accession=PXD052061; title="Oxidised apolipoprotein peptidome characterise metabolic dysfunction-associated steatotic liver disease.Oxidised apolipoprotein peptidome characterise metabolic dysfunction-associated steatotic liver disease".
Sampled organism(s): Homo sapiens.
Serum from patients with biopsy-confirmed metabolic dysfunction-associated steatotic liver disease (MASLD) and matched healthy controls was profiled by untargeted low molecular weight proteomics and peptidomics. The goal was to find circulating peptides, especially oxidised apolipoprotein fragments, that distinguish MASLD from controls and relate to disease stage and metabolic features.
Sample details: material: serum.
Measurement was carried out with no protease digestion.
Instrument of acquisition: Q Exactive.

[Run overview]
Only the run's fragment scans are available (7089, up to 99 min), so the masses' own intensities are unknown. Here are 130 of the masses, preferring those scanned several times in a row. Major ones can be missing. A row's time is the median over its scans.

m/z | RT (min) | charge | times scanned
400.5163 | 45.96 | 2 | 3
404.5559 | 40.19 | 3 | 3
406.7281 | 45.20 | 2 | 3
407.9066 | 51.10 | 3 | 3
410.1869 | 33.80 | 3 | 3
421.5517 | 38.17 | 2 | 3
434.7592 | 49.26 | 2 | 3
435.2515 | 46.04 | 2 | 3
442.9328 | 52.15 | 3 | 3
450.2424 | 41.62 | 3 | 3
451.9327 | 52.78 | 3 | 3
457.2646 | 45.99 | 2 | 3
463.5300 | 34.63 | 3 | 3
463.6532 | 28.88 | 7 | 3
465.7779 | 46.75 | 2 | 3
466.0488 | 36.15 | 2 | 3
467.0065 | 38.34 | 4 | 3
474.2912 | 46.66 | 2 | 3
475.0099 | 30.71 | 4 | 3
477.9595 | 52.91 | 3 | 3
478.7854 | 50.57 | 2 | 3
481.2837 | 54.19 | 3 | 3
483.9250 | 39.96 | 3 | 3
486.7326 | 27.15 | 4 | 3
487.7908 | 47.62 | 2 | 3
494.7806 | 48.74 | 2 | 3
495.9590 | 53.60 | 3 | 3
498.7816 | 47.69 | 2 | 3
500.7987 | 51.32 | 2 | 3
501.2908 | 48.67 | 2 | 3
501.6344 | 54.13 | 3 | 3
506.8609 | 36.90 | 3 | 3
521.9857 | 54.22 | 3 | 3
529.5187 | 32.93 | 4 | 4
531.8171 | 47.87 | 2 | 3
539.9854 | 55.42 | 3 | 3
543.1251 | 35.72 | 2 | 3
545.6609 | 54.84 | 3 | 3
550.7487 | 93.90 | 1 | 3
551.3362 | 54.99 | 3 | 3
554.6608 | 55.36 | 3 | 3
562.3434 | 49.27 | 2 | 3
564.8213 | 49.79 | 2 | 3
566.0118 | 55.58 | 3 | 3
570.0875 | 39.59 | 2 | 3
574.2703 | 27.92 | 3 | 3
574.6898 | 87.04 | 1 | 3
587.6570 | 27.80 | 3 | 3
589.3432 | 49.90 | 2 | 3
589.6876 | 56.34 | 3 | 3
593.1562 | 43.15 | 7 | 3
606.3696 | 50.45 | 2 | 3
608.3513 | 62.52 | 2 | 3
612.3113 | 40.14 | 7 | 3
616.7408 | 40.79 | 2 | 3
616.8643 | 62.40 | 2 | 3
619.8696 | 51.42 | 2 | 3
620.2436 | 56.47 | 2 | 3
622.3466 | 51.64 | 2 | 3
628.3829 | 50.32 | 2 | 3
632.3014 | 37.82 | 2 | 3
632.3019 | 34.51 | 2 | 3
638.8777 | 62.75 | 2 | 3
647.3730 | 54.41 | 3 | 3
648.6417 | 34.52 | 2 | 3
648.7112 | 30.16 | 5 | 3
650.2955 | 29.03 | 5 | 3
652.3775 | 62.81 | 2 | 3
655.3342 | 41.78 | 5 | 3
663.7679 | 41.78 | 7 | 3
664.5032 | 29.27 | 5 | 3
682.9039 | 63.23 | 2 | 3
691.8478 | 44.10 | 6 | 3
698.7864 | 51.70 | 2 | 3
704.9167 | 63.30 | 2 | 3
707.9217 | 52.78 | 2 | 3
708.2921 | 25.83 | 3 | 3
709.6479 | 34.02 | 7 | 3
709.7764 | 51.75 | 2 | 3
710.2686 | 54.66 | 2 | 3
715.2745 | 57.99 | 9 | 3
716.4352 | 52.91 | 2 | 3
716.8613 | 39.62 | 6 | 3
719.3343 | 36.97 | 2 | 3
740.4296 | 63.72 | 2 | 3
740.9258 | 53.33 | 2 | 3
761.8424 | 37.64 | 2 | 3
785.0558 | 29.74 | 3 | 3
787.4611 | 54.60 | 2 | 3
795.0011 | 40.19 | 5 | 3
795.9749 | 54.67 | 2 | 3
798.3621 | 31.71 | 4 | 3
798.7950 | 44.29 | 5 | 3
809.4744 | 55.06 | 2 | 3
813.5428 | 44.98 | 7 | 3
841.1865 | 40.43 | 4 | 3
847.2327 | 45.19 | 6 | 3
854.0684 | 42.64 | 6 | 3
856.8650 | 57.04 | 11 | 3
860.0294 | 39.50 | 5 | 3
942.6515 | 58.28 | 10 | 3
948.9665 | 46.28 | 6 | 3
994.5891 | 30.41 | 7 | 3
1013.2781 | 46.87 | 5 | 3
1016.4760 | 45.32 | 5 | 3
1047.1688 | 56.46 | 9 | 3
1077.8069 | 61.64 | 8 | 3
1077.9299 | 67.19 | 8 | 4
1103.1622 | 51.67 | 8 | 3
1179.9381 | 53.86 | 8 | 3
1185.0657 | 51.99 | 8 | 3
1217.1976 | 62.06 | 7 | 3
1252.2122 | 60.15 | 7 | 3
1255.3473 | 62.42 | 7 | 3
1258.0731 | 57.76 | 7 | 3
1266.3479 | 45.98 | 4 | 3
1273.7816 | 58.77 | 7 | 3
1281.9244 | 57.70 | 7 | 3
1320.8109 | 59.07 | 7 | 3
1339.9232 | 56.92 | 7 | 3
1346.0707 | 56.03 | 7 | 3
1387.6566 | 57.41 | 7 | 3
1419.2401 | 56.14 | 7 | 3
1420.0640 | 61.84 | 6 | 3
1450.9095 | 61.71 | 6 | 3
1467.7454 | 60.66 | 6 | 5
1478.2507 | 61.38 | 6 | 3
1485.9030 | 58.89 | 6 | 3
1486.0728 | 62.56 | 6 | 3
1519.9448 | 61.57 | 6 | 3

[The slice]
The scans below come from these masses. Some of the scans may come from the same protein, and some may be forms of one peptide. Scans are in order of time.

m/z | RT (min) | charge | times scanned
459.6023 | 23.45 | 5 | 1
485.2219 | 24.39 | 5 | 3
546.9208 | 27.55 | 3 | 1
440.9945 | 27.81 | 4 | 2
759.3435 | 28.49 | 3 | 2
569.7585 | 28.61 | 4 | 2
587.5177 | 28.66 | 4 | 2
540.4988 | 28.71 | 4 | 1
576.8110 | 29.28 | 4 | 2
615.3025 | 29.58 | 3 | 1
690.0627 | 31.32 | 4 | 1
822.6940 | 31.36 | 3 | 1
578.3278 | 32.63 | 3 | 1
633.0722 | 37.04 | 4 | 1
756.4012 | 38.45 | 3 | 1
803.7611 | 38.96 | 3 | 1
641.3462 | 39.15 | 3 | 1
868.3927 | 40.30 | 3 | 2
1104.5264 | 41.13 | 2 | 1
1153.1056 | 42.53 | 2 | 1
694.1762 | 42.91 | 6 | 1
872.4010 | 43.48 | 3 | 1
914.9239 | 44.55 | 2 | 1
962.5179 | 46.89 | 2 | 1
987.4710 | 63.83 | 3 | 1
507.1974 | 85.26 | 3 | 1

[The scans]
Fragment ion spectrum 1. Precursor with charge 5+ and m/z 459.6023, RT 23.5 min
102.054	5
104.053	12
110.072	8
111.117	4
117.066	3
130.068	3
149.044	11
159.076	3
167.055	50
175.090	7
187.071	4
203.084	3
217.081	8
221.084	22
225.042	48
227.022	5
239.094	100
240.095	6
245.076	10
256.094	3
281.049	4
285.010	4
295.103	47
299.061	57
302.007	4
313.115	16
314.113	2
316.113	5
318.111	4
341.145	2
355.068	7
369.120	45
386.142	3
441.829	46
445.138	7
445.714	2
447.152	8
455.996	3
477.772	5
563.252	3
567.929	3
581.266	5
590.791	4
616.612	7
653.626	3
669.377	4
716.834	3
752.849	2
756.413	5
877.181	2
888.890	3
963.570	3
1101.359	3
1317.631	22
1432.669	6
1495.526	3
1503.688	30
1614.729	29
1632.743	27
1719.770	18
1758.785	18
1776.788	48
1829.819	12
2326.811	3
Candidates, best first:
#1 MADEAGSEADHEGTHSTKRGHA - secure, 99%
Annotated peaks: y6 669.377; y7 756.413; y11²⁺ 590.791; y12 1317.631; y13 1432.669; y13²⁺ 716.834; y14 1503.688; y15 1632.743; y16 1719.770; y17 1776.788; y17²⁺ 888.890; y18³⁺ 616.612; b2 203.084; b3 318.111; b4 447.152; y15-H2O 1614.729; y17-H2O 1758.785; y18-H2O 1829.819; a2 175.090; precursor-H2O⁵⁺ 455.996; internal ADE 316.113; immonium E 102.054; immonium M 104.053; immonium H 110.072

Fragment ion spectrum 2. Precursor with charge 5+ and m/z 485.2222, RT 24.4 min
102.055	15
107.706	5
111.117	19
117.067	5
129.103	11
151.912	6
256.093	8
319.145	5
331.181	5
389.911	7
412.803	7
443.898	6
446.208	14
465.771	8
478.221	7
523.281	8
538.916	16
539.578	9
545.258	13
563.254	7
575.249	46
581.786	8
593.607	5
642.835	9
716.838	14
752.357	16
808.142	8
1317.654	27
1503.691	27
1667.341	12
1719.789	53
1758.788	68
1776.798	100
Compared with scan 1, this peptide measures about 128.10 Da heavier. Shared peaks include scan 1's y12, y13²⁺, y14, y16 and y17. Shifted by that mass: that scan's b2 to 331.181 (b3 here), b3 to 446.208 (b4 here), b4 to 575.249 (b5 here).
Candidates, best first:
#1 KMADEAGSEADHEGTHSTKRGHA - probable, 90%
Annotated peaks: y12 1317.654; y13²⁺ 716.838; y13³⁺ 478.221; y14 1503.691; y14²⁺ 752.357; y16 1719.789; y17 1776.798; b3 331.181; b4 446.208; b5 575.249; y11-H2O²⁺ 581.786; y17-H2O 1758.788; immonium E 102.055

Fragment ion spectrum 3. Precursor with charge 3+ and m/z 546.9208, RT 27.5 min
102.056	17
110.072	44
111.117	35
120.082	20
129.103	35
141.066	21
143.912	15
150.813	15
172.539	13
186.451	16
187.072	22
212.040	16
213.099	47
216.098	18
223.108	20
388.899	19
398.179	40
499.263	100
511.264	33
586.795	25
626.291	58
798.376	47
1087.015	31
Candidates, best first:
#1 DRNLPSDSQDLGQHG - probable, 90%
Annotated peaks: y2 213.099; y4 398.179; y5 511.264; y6 626.291; b4 499.263; b7 798.376; internal SQ 216.098; immonium H 110.072

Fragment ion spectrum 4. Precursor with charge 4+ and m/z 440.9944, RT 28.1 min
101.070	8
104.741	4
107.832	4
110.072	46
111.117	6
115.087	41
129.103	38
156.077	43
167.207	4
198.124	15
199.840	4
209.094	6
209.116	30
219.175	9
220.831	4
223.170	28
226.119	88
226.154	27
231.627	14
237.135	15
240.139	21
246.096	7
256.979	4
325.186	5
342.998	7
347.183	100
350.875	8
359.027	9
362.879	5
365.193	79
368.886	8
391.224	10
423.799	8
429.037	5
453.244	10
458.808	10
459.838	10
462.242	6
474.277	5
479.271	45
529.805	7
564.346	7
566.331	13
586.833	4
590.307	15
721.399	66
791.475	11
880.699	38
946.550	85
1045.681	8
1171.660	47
Candidates, best first:
#1 HVQPQPQPKPQVQLH - secure, 99%
Annotated peaks: y1 156.077; y6 721.399; y8 946.550; y10 1171.660; y10³⁺ 391.224; b2 237.135; b3 365.193; b4 462.242; b4²⁺ 231.627; b5 590.307; b3-H2O 347.183; internal QP-CO 198.124; internal QP 226.119; internal PK 226.154; internal VQP 325.186; internal VQPQ 453.244; internal PQVQL 566.331; immonium Q 101.070; immonium H 110.072

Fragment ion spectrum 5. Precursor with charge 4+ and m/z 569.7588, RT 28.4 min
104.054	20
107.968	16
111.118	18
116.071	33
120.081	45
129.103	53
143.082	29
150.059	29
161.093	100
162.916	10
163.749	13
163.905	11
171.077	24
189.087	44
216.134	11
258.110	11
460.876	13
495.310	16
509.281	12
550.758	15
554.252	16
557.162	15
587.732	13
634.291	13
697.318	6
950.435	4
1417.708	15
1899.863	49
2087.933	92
Candidates, best first:
#1 TSTSRSRQLSLC(cam)DDYEEQT - uncertain, 60%
Annotated peaks: y17 2087.933; b2 189.087; b9²⁺ 509.281; b16 1899.863; b16²⁺ 950.435; b2-H2O 171.077; a2 161.093; internal EQ 258.110

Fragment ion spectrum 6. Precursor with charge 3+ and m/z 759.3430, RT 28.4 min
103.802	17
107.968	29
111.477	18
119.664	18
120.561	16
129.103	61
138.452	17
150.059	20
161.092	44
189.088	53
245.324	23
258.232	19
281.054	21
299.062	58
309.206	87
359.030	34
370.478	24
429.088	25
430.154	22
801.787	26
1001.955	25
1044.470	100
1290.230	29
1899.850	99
Candidates, best first:
#1 TSTSRSRQLSLC(cam)DDYEEQT - uncertain, 60%
#2 TSSTSYNRGDSTFESKSYKM - outside chance, 15%
Another sequence also explains some of the peaks.
Annotated peaks, assuming the first: y17²⁺ 1044.470; b2 189.088; b16 1899.850; a2 161.092

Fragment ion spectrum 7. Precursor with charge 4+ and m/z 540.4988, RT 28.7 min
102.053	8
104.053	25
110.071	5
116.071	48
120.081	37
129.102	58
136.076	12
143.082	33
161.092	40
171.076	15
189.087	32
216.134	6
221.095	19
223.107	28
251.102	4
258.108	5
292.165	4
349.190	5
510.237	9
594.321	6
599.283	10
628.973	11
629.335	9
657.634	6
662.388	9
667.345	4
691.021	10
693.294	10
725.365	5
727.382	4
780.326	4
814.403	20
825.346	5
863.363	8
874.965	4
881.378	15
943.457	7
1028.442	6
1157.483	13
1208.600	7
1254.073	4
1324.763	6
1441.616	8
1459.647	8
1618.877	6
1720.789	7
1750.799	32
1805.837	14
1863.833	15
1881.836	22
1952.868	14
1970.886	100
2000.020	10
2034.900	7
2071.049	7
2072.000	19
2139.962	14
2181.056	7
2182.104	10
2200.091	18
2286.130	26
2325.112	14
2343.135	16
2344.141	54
Candidates, best first:
#1 STSYNRGDSTFESKSYKMA - secure, 99%
Annotated peaks: y2 221.095; y3 349.190; y5 599.283; y6 727.382; y7 814.403; y8 943.457; y15 1720.789; y17 1970.886; y17³⁺ 657.634; b2 189.087; b8 881.378; y17-H2O 1952.868; b2-H2O 171.076; b3-H2O 258.108; b8-H2O 863.363; a2 161.092; internal SYKM 510.237; immonium M 104.053; immonium F 120.081; immonium Y 136.076

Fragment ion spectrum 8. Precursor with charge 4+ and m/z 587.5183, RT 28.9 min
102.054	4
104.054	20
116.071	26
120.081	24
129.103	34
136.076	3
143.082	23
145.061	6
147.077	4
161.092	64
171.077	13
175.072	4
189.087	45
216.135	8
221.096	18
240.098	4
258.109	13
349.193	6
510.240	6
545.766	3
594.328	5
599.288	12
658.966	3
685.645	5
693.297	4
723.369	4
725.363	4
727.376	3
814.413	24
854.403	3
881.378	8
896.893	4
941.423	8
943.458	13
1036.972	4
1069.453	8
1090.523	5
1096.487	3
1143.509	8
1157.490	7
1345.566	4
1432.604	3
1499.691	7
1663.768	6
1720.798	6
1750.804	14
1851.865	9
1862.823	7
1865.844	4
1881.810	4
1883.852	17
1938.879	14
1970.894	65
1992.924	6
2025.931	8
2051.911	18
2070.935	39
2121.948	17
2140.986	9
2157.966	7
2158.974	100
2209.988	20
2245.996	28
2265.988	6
Compared with scan 7, this peptide measures about 188.08 Da heavier. Recurring here: scan 7's y2, y3, y5, y6, y7, y8, y15 and y17. Shifted by that mass: that scan's b8 to 1069.453 (b10 here).
Candidates, best first:
#1 TSSTSYNRGDSTFESKSYKMA - secure, 99%
Annotated peaks: y2 221.096; y3 349.193; y5 599.288; y6 727.376; y7 814.413; y8 943.458; y9 1090.523; y9²⁺ 545.766; y15 1720.798; y16 1883.852; y17 1970.894; y19 2158.974; y20 2245.996; b2 189.087; b10 1069.453; y16-H2O 1865.844; b2-H2O 171.077; b3-H2O 258.109; a2 161.092; internal SS-CO 147.077; internal SS 175.072; internal SK 216.135; internal SYKM 510.240; immonium E 102.054; immonium M 104.054; immonium F 120.081; immonium Y 136.076

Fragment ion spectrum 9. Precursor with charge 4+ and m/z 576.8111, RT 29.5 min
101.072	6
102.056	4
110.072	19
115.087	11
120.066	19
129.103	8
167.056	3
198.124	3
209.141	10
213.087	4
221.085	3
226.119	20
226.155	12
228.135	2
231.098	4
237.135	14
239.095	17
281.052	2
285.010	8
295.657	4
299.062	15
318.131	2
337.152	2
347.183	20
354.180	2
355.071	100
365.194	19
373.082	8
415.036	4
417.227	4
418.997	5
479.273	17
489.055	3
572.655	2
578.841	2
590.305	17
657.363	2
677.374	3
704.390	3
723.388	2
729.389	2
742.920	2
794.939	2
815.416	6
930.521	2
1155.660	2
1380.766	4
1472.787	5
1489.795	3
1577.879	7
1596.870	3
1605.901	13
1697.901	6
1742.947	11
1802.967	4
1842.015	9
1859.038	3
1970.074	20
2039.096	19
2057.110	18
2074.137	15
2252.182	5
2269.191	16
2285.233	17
Compared with scan 4, the neutral mass is about 543.27 Da heavier. The peaks in common include that scan's b2, b3 and b5.
Candidates, best first:
#1 HVQPQPQPKPQVQLHVQSQT - secure, 99%
Annotated peaks: y1 120.066; b2 237.135; b3 365.194; b5 590.305; b5²⁺ 295.657; b7 815.416; b14 1605.901; b15 1742.947; b16 1842.015; b17 1970.074; b17³⁺ 657.363; b18 2057.110; y1-H2O 102.056; y2-NH3 231.098; y3-NH3 318.131; y13-NH3 1472.787; y15-NH3 1697.901; b3-H2O 347.183; b14-NH3²⁺ 794.939; b18-H2O 2039.096; a2 209.141; internal QP-CO 198.124; internal QP 226.119; internal PK 226.155; internal VQ 228.135; internal QPQ 354.180; immonium Q 101.072; immonium H 110.072

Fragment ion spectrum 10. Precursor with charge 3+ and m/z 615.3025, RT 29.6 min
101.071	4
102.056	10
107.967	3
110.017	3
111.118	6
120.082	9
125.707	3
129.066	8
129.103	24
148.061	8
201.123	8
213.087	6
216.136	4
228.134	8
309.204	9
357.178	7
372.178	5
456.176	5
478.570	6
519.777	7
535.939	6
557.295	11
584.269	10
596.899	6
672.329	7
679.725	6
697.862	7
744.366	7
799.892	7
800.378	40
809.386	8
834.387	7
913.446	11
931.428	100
Candidates, best first:
#1 GAVEGKEELPDENKSLE - probable, 90%
Annotated peaks: y1 148.061; y7 834.387; y8 931.428; y13²⁺ 744.366; b2 129.066; b3 228.134; b4 357.178; b8 800.378; y14-H2O²⁺ 799.892; a2 101.071; internal SL 201.123; internal PD 213.087; internal KS 216.136; internal EEL 372.178; internal PDEN 456.176; internal PDENK 584.269; immonium E 102.056

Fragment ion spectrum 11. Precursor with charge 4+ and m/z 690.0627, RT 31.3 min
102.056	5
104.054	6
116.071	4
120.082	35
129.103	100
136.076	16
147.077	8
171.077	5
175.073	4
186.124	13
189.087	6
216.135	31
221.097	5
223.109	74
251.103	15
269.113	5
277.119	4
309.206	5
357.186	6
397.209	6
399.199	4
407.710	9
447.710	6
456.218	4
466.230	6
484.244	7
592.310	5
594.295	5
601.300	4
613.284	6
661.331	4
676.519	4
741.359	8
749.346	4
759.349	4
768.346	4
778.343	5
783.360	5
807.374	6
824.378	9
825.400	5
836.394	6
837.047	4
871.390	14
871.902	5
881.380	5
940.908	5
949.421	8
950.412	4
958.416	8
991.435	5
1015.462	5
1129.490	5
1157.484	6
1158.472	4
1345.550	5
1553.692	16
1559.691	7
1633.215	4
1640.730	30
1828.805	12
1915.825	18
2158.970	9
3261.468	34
Candidates, best first:
#1 SYSKQFTSSTSYNRGDSTFESKSY - secure, 99%
Annotated peaks: y2 269.113; y3 397.209; y4 484.244; y5 613.284; y13 1553.692; y14 1640.730; y15²⁺ 871.390; y16 1828.805; y17 1915.825; y17²⁺ 958.416; y21³⁺ 807.374; b2 251.103; b4 466.230; b5 594.295; b6 741.359; y13-H2O²⁺ 768.346; y17-H2O²⁺ 949.421; b8-H2O²⁺ 456.218; a2 223.109; internal SS-CO 147.077; internal TS-H2O 171.077; internal SS 175.073; internal TS 189.087; internal SK 216.135; internal FE 277.119; immonium E 102.056; immonium F 120.082; immonium Y 136.076

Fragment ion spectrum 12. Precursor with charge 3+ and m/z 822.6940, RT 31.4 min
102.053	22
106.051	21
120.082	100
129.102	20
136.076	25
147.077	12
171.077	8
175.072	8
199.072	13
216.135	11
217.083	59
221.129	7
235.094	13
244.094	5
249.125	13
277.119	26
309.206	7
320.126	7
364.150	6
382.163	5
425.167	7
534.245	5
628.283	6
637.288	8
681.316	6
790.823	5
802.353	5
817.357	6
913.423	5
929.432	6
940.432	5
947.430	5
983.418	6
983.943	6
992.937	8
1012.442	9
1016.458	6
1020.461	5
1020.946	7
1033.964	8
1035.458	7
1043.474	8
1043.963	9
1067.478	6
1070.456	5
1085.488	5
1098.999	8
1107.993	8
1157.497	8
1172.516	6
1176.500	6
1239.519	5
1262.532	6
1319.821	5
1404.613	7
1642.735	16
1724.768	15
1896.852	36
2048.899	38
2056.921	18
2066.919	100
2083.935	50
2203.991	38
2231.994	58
Candidates, best first:
#1 SSYSKQFTSSTSYNRGDSTFES - secure, 99%
Annotated peaks: y1 106.051; y2 235.094; y3 382.163; y9 1012.442; y11 1262.532; b2 175.072; b4 425.167; b6 681.316; b8 929.432; b9 1016.458; b15 1724.768; b17 1896.852; b20 2231.994; y2-H2O 217.083; y3-H2O 364.150; y10-H2O 1157.497; b3-H2O 320.126; b10-H2O 1085.488; b12-H2O²⁺ 637.288; b18-H2O²⁺ 983.418; b18-NH3²⁺ 983.943; b19-H2O 2066.919; b19-H2O²⁺ 1033.964; b20-NH3²⁺ 1107.993; b21-NH3²⁺ 1172.516; a2 147.077; a20 2203.991; internal SK 216.135; internal FT-CO 221.129; internal FT 249.125; internal FE 277.119; immonium F 120.082; immonium Y 136.076

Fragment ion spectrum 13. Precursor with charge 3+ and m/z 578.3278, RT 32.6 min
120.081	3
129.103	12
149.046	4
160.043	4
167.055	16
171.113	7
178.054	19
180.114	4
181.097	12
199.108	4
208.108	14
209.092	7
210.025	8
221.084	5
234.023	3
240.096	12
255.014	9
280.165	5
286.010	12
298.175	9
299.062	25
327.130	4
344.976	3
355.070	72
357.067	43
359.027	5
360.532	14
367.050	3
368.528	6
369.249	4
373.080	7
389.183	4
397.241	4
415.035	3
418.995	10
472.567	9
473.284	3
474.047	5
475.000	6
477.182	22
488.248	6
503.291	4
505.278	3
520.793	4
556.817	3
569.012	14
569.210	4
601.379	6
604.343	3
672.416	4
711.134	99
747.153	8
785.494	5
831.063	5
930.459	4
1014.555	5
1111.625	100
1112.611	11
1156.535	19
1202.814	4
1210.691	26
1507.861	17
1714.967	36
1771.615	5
Candidates, best first:
#1 QPPTVVPGGDLAKVQRA - secure, 99%
Annotated peaks: y4 473.284; y5 601.379; y6 672.416; y7 785.494; y11 1111.625; y12 1210.691; y15 1507.861; y15³⁺ 503.291; b2-H2O 208.108; b2-NH3 209.092; b5-H2O 505.278; b6-H2O 604.343; internal PTV-H2O 280.165; internal PTV 298.175; internal PGGD 327.130

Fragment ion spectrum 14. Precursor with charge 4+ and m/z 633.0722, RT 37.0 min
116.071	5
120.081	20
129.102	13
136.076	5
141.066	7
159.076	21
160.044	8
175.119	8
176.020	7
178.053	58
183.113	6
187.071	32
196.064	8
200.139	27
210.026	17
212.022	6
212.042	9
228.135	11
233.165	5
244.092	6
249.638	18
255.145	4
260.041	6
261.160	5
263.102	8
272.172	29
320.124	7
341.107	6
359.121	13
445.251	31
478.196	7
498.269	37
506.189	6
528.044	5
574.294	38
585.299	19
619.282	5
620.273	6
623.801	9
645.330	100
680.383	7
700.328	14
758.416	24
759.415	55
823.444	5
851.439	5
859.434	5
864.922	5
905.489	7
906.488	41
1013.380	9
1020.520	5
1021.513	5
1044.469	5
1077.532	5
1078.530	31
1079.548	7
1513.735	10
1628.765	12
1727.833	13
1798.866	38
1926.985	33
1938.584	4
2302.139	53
Candidates, best first:
#1 NLDFLKAVDTNRASVGQDSPEPR - secure, 99%
Annotated peaks: y1 175.119; y2 272.172; y4 498.269; y4²⁺ 249.638; y5 585.299; y6 700.328; y14 1513.735; y15 1628.765; y16 1727.833; y17 1798.866; y19²⁺ 1020.520; y21 2302.139; b2 228.135; y2-NH3 255.145; a2 200.139; immonium F 120.081

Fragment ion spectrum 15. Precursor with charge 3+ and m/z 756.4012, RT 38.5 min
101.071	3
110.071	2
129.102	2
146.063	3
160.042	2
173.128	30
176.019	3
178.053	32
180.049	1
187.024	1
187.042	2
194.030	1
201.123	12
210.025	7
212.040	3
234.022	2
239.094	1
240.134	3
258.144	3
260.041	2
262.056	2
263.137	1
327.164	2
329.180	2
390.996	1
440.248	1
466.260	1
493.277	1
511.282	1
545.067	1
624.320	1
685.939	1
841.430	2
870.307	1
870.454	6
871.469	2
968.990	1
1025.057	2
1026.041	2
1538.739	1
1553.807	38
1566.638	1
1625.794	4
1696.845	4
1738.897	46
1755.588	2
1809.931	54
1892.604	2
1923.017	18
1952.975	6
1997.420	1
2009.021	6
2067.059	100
Candidates, best first:
#1 TVGSLAGQPLQERAQAWGERL - probable, 90%
Annotated peaks: y13 1553.807; y14²⁺ 841.430; y15 1738.897; y16 1809.931; y17 1923.017; y19 2067.059; b2 201.123; b3 258.144; b3-H2O 240.134; b4-H2O 327.164; b5-H2O 440.248; b6-H2O 511.282; a2 173.128; internal GSLA 329.180; immonium Q 101.071

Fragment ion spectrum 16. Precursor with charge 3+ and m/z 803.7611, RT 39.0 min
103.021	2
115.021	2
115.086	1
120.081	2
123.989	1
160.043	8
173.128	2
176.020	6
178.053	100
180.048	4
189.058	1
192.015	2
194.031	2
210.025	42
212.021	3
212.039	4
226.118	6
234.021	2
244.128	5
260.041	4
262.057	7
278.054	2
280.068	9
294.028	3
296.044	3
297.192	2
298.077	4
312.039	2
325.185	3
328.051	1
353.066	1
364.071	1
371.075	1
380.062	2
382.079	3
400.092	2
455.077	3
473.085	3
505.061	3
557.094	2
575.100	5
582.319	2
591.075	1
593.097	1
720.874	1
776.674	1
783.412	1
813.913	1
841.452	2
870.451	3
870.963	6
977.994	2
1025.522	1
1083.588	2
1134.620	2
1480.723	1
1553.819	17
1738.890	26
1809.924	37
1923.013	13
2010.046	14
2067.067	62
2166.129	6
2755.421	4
Compared with scan 15, the neutral mass is about 142.08 Da heavier. The peaks in common include scan 15's y13, y15, y16, y17 and y19.
Candidates, best first:
#1 AATVGSLAGQPLQERAQAWGERL - probable, 90%
Annotated peaks: y13 1553.819; y15 1738.890; y16 1809.924; y17 1923.013; y18 2010.046; y19 2067.067; y20 2166.129; b3 244.128; y19-NH3²⁺ 1025.522; b3-H2O 226.118; b4-H2O 325.185; b7-H2O 582.319; a2 115.086

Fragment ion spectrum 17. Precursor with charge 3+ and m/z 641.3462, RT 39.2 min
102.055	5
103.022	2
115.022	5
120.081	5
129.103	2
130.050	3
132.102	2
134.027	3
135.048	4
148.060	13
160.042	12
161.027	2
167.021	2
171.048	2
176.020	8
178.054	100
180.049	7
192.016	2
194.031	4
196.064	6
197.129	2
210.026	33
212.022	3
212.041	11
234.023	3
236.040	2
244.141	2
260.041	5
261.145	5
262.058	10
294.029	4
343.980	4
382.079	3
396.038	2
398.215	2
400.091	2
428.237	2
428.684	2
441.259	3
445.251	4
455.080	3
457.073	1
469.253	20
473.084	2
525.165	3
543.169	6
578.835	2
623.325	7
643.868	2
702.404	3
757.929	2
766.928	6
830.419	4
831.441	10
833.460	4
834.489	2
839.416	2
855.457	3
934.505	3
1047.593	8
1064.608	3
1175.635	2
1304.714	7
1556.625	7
Candidates, best first:
#1 RSPGAPGPLTLKEVEELE - secure, 99%
Annotated peaks: y1 148.060; y2 261.145; b2 244.141; b4 398.215; b5 469.253; b7 623.325; b9 833.460; b10 934.505; b11 1047.593; b13 1304.714; b14²⁺ 702.404; b15²⁺ 766.928; b16²⁺ 831.441; y1-H2O 130.050; b13-H2O²⁺ 643.868; b15-H2O²⁺ 757.929; a5 441.259; immonium E 102.055

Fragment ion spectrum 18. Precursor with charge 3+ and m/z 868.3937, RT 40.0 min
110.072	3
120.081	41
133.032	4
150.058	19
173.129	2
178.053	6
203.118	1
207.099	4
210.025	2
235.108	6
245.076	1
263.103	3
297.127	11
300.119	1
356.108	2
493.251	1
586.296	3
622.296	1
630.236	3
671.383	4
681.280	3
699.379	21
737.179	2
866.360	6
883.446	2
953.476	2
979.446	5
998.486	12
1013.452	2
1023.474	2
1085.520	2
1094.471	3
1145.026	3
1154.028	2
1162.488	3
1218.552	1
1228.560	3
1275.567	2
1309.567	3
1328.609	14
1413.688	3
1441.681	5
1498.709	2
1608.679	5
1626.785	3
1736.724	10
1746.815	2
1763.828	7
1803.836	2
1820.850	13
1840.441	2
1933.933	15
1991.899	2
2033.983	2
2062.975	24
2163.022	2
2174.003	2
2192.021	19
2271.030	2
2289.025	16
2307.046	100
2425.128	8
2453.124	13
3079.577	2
Candidates, best first:
#1 SLDRNLPSDSQDLGQHGLEEDFM - secure, 99%
Annotated peaks: y1 150.058; y2 297.127; y10 1162.488; y11 1275.567; b5 586.296; b6 699.379; b9 998.486; b10 1085.520; b12 1328.609; b13 1441.681; b14 1498.709; b15 1626.785; b16 1763.828; b17 1820.850; b18 1933.933; b19 2062.975; b20 2192.021; b21 2307.046; b21²⁺ 1154.028; b16-NH3 1746.815; b17-NH3 1803.836; b19-NH3²⁺ 1023.474; b20-H2O 2174.003; b21-H2O 2289.025; b21-H2O²⁺ 1145.026; b22-H2O²⁺ 1218.552; a2 173.129; a6 671.383; a13 1413.688; internal DF-CO 235.108; internal ED 245.076; internal DF 263.103; internal PSD 300.119; internal PSDSQD 630.236; immonium H 110.072; immonium F 120.081

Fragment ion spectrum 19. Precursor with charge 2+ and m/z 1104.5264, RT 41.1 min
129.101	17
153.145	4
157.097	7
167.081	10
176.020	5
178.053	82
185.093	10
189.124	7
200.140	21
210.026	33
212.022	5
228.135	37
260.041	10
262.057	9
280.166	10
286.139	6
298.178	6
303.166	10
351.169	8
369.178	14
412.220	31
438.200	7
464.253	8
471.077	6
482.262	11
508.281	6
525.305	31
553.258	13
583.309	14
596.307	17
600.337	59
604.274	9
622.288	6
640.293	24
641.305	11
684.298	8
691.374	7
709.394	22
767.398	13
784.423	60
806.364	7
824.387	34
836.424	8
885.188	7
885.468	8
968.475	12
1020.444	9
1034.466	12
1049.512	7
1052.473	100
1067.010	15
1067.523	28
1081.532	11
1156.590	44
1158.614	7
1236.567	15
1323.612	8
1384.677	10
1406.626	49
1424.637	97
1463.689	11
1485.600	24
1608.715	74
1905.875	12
Candidates, best first:
#1 (pyro)-QEKPSSPSPMPSSTPSPSLNLG - secure, 99%
Annotated peaks: y2 189.124; y3 303.166; y6 600.337; y8 784.423; y9 885.468; y12 1156.590; y14 1384.677; b3 369.178; b5 553.258; b6 640.293; b8 824.387; b10 1052.473; b12 1236.567; b14 1424.637; b16 1608.715; b19 1905.875; b21²⁺ 1067.010; y3-NH3 286.139; y6-NH3 583.309; y8-NH3 767.398; b3-H2O 351.169; b6-H2O 622.288; b8-H2O 806.364; b10-H2O 1034.466; b14-H2O 1406.626; internal PS-CO 157.097; internal PS-H2O 167.081; internal PS 185.093; internal LN-CO 200.140; internal LN 228.135; internal PSL-H2O 280.166; internal PSL 298.178; internal PSLN 412.220; internal PSPSL 482.262; internal PSLNL 525.305; internal PSPSLN 596.307

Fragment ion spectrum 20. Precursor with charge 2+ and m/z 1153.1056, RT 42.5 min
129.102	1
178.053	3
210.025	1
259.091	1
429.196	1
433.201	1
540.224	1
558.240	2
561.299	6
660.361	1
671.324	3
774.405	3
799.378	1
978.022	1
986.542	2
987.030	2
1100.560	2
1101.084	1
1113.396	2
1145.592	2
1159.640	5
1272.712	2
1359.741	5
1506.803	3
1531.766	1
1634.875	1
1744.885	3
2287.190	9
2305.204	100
Candidates, best first:
#1 GLEEELQFSLGSKINVKVGGNS - secure, 99%
Annotated peaks: y5 433.201; y6 561.299; y7 660.361; y8 774.405; y12 1159.640; y13 1272.712; y14 1359.741; y15 1506.803; y16 1634.875; b4 429.196; b5 558.240; b6 671.324; b7 799.378; b14 1531.766; b16 1744.885; b18²⁺ 986.542; b21²⁺ 1100.560; b5-H2O 540.224; b18-NH3²⁺ 978.022

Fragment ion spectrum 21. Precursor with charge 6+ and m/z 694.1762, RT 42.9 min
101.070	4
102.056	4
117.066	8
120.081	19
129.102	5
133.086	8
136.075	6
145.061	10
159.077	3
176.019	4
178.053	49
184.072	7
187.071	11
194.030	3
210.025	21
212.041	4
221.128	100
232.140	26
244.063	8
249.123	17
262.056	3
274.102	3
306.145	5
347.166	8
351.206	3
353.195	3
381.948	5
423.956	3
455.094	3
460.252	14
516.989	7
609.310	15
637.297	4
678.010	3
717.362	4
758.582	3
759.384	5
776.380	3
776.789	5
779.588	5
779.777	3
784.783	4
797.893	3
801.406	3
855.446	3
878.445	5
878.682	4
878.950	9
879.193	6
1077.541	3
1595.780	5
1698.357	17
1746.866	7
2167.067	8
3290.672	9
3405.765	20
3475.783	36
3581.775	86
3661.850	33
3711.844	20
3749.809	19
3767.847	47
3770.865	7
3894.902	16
Candidates, best first: unknown

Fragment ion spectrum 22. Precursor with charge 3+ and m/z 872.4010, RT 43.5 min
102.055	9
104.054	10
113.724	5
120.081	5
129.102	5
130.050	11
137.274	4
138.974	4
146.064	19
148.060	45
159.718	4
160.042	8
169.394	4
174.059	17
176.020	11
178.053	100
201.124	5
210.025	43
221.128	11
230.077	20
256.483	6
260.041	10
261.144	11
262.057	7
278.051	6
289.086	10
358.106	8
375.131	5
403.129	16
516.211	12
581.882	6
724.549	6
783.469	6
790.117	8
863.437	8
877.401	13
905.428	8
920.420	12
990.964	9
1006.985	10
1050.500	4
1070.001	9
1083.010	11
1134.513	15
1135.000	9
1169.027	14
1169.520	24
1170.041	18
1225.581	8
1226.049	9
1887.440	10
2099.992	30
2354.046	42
Candidates, best first:
#1 (ac)-MDNLSSEEIQQRAHQITDESLE - probable, 90%
Annotated peaks: y1 148.060; y2 261.144; y17²⁺ 1006.985; y18 2099.992; y18²⁺ 1050.500; b1 174.059; b2 289.086; b3 403.129; b4 516.211; b15²⁺ 905.428; b18²⁺ 1070.001; b19²⁺ 1134.513; y1-H2O 130.050; b20-H2O²⁺ 1169.027; b20-NH3²⁺ 1169.520; b21-H2O²⁺ 1225.581; b21-NH3²⁺ 1226.049; a1 146.064; a3 375.131; immonium E 102.055; immonium M 104.054

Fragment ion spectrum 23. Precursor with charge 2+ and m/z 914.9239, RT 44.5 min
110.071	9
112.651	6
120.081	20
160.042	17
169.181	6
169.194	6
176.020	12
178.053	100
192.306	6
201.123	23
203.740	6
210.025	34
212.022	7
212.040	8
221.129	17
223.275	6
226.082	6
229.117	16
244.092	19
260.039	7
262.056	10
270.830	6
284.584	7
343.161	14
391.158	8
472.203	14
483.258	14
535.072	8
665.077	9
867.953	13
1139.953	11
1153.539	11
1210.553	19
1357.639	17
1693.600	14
Candidates, best first:
#1 DINEFGEAENNIHDLV - probable, 90%
Annotated peaks: y4 483.258; y10 1153.539; y11 1210.553; y12 1357.639; b2 229.117; b3 343.161; b4 472.203; a2 201.123; internal NEF 391.158; immonium H 110.071; immonium F 120.081

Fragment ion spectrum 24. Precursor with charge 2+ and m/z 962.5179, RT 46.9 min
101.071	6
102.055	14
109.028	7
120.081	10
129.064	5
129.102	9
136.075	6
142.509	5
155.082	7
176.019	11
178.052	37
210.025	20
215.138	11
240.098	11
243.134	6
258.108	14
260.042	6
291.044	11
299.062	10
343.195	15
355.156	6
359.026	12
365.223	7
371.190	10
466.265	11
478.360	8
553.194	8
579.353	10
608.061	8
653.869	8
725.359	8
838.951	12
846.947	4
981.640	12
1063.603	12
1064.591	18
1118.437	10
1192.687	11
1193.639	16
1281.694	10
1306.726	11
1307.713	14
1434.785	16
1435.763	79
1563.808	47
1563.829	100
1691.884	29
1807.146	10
Candidates, best first:
#1 PGPLTLKEVEELEQLTQ - secure, 99%
Annotated peaks: b2 155.082; b4 365.223; b5 466.265; b6 579.353; b10 1064.591; b11 1193.639; b12 1306.726; b12²⁺ 653.869; b13 1435.763; b14 1563.829; b15²⁺ 838.951; y1-H2O 129.064; y3-H2O 343.195; internal LT 215.138; internal EQ-H2O 240.098; internal EL 243.134; internal EQ 258.108; internal LEQ 371.190; immonium Q 101.071; immonium E 102.055

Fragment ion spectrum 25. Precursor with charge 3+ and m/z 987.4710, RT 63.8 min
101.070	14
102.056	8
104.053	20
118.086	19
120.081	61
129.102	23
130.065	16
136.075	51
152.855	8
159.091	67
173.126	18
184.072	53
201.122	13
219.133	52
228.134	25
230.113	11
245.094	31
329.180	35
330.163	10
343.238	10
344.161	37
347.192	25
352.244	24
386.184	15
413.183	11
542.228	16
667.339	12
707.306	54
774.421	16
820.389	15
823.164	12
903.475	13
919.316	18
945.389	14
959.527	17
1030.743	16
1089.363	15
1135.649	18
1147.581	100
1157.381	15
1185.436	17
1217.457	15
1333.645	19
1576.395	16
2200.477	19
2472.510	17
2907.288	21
Candidates, best first:
#1 (ac)-AMVSEFLKQAWFIENEEQEYVQTV - probable, 90%
Annotated peaks: y1 118.086; y2 219.133; y3 347.192; b2 245.094; b3 344.161; b6 707.306; b7 820.389; b10 1147.581; b11 1333.645; b11²⁺ 667.339; y2-H2O 201.122; y3-H2O 329.180; y3-NH3 330.163; b4-H2O 413.183; b5-H2O 542.228; internal VQ 228.134; internal QT 230.113; internal QAW 386.184; immonium Q 101.070; immonium E 102.056; immonium M 104.053; immonium F 120.081; immonium Y 136.075; immonium W 159.091

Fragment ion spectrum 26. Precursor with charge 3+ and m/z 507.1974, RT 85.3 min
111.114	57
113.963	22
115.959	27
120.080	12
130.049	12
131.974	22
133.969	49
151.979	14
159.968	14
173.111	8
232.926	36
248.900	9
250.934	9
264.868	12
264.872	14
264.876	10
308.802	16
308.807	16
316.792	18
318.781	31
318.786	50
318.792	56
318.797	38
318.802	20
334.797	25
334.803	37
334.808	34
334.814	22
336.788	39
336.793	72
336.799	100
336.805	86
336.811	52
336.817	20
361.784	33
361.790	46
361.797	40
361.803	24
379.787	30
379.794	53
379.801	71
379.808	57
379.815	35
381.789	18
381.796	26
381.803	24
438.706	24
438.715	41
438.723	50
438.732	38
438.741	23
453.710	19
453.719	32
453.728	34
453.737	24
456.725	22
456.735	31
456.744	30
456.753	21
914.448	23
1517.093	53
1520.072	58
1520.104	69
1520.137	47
Candidates, best first: no confident match

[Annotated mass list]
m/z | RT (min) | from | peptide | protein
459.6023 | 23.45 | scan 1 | MADEAGSEADHEGTHSTKRGHA | FGA
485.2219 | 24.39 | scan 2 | KMADEAGSEADHEGTHSTKRGHA | FGA
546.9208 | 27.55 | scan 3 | DRNLPSDSQDLGQHG | SRGN
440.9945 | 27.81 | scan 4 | HVQPQPQPKPQVQLH | ZYX
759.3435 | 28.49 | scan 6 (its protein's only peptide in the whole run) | TSTSRSRQLSLC(cam)DDYEEQT (uncertain) | KCNV2, if the peptide is right (rests on one peptide)
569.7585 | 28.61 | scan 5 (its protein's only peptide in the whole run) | TSTSRSRQLSLC(cam)DDYEEQT (uncertain) | KCNV2, if the peptide is right (rests on one peptide)
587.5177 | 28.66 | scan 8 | TSSTSYNRGDSTFESKSYKMA | FGA
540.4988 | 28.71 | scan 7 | STSYNRGDSTFESKSYKMA | FGA
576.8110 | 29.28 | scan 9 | HVQPQPQPKPQVQLHVQSQT | ZYX
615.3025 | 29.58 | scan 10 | GAVEGKEELPDENKSLE | CAVIN2
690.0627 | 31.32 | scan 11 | SYSKQFTSSTSYNRGDSTFESKSY | FGA
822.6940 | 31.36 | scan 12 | SSYSKQFTSSTSYNRGDSTFES | FGA
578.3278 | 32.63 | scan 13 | QPPTVVPGGDLAKVQRA | TUBA1A (or a close relative)
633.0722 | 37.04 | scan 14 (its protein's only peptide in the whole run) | NLDFLKAVDTNRASVGQDSPEPR | PLXDC2 (rests on one peptide)
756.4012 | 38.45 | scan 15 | TVGSLAGQPLQERAQAWGERL | APOE
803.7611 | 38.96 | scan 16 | AATVGSLAGQPLQERAQAWGERL | APOE
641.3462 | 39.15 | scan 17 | RSPGAPGPLTLKEVEELE | ZYX
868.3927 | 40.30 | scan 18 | SLDRNLPSDSQDLGQHGLEEDFM | SRGN
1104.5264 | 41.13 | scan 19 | (pyro)-QEKPSSPSPMPSSTPSPSLNLG | CAVIN2
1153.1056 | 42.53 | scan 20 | GLEEELQFSLGSKINVKVGGNS | C4A (or a close relative)
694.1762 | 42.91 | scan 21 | not assigned | -
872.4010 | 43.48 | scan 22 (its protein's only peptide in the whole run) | (ac)-MDNLSSEEIQQRAHQITDESLE | SNAP23 (rests on one peptide)
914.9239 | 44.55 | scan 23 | DINEFGEAENNIHDLV | TUBB1
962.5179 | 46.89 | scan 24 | PGPLTLKEVEELEQLTQ | ZYX
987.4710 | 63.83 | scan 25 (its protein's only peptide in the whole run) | (ac)-AMVSEFLKQAWFIENEEQEYVQTV | ANXA1 (rests on one peptide)
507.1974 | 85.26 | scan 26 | not assigned | -

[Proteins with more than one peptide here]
- Scans 1, 2, 7, 8, 11 and 12: 6 peptides of Fibrinogen alpha chain (FGA, P02671). These scans cover residues 577-624 of its 866 residues.
- Scans 3 and 18: 2 peptides of Serglycin (SRGN, P10124). These scans cover residues 135-157 of its 158 residues.
- Scans 4, 9, 17 and 24: 4 peptides of Zyxin (ZYX, Q15942). These scans cover residues 223-242 and 343-364 of its 572 residues.
- Scans 10 and 19: 2 peptides of Caveolae-associated protein 2 (CAVIN2, O95810). These scans cover residues 20-41 and 178-194 of its 425 residues.
- Scans 15 and 16: 2 peptides of Apolipoprotein E (APOE, P02649). These scans cover residues 210-232 of its 317 residues.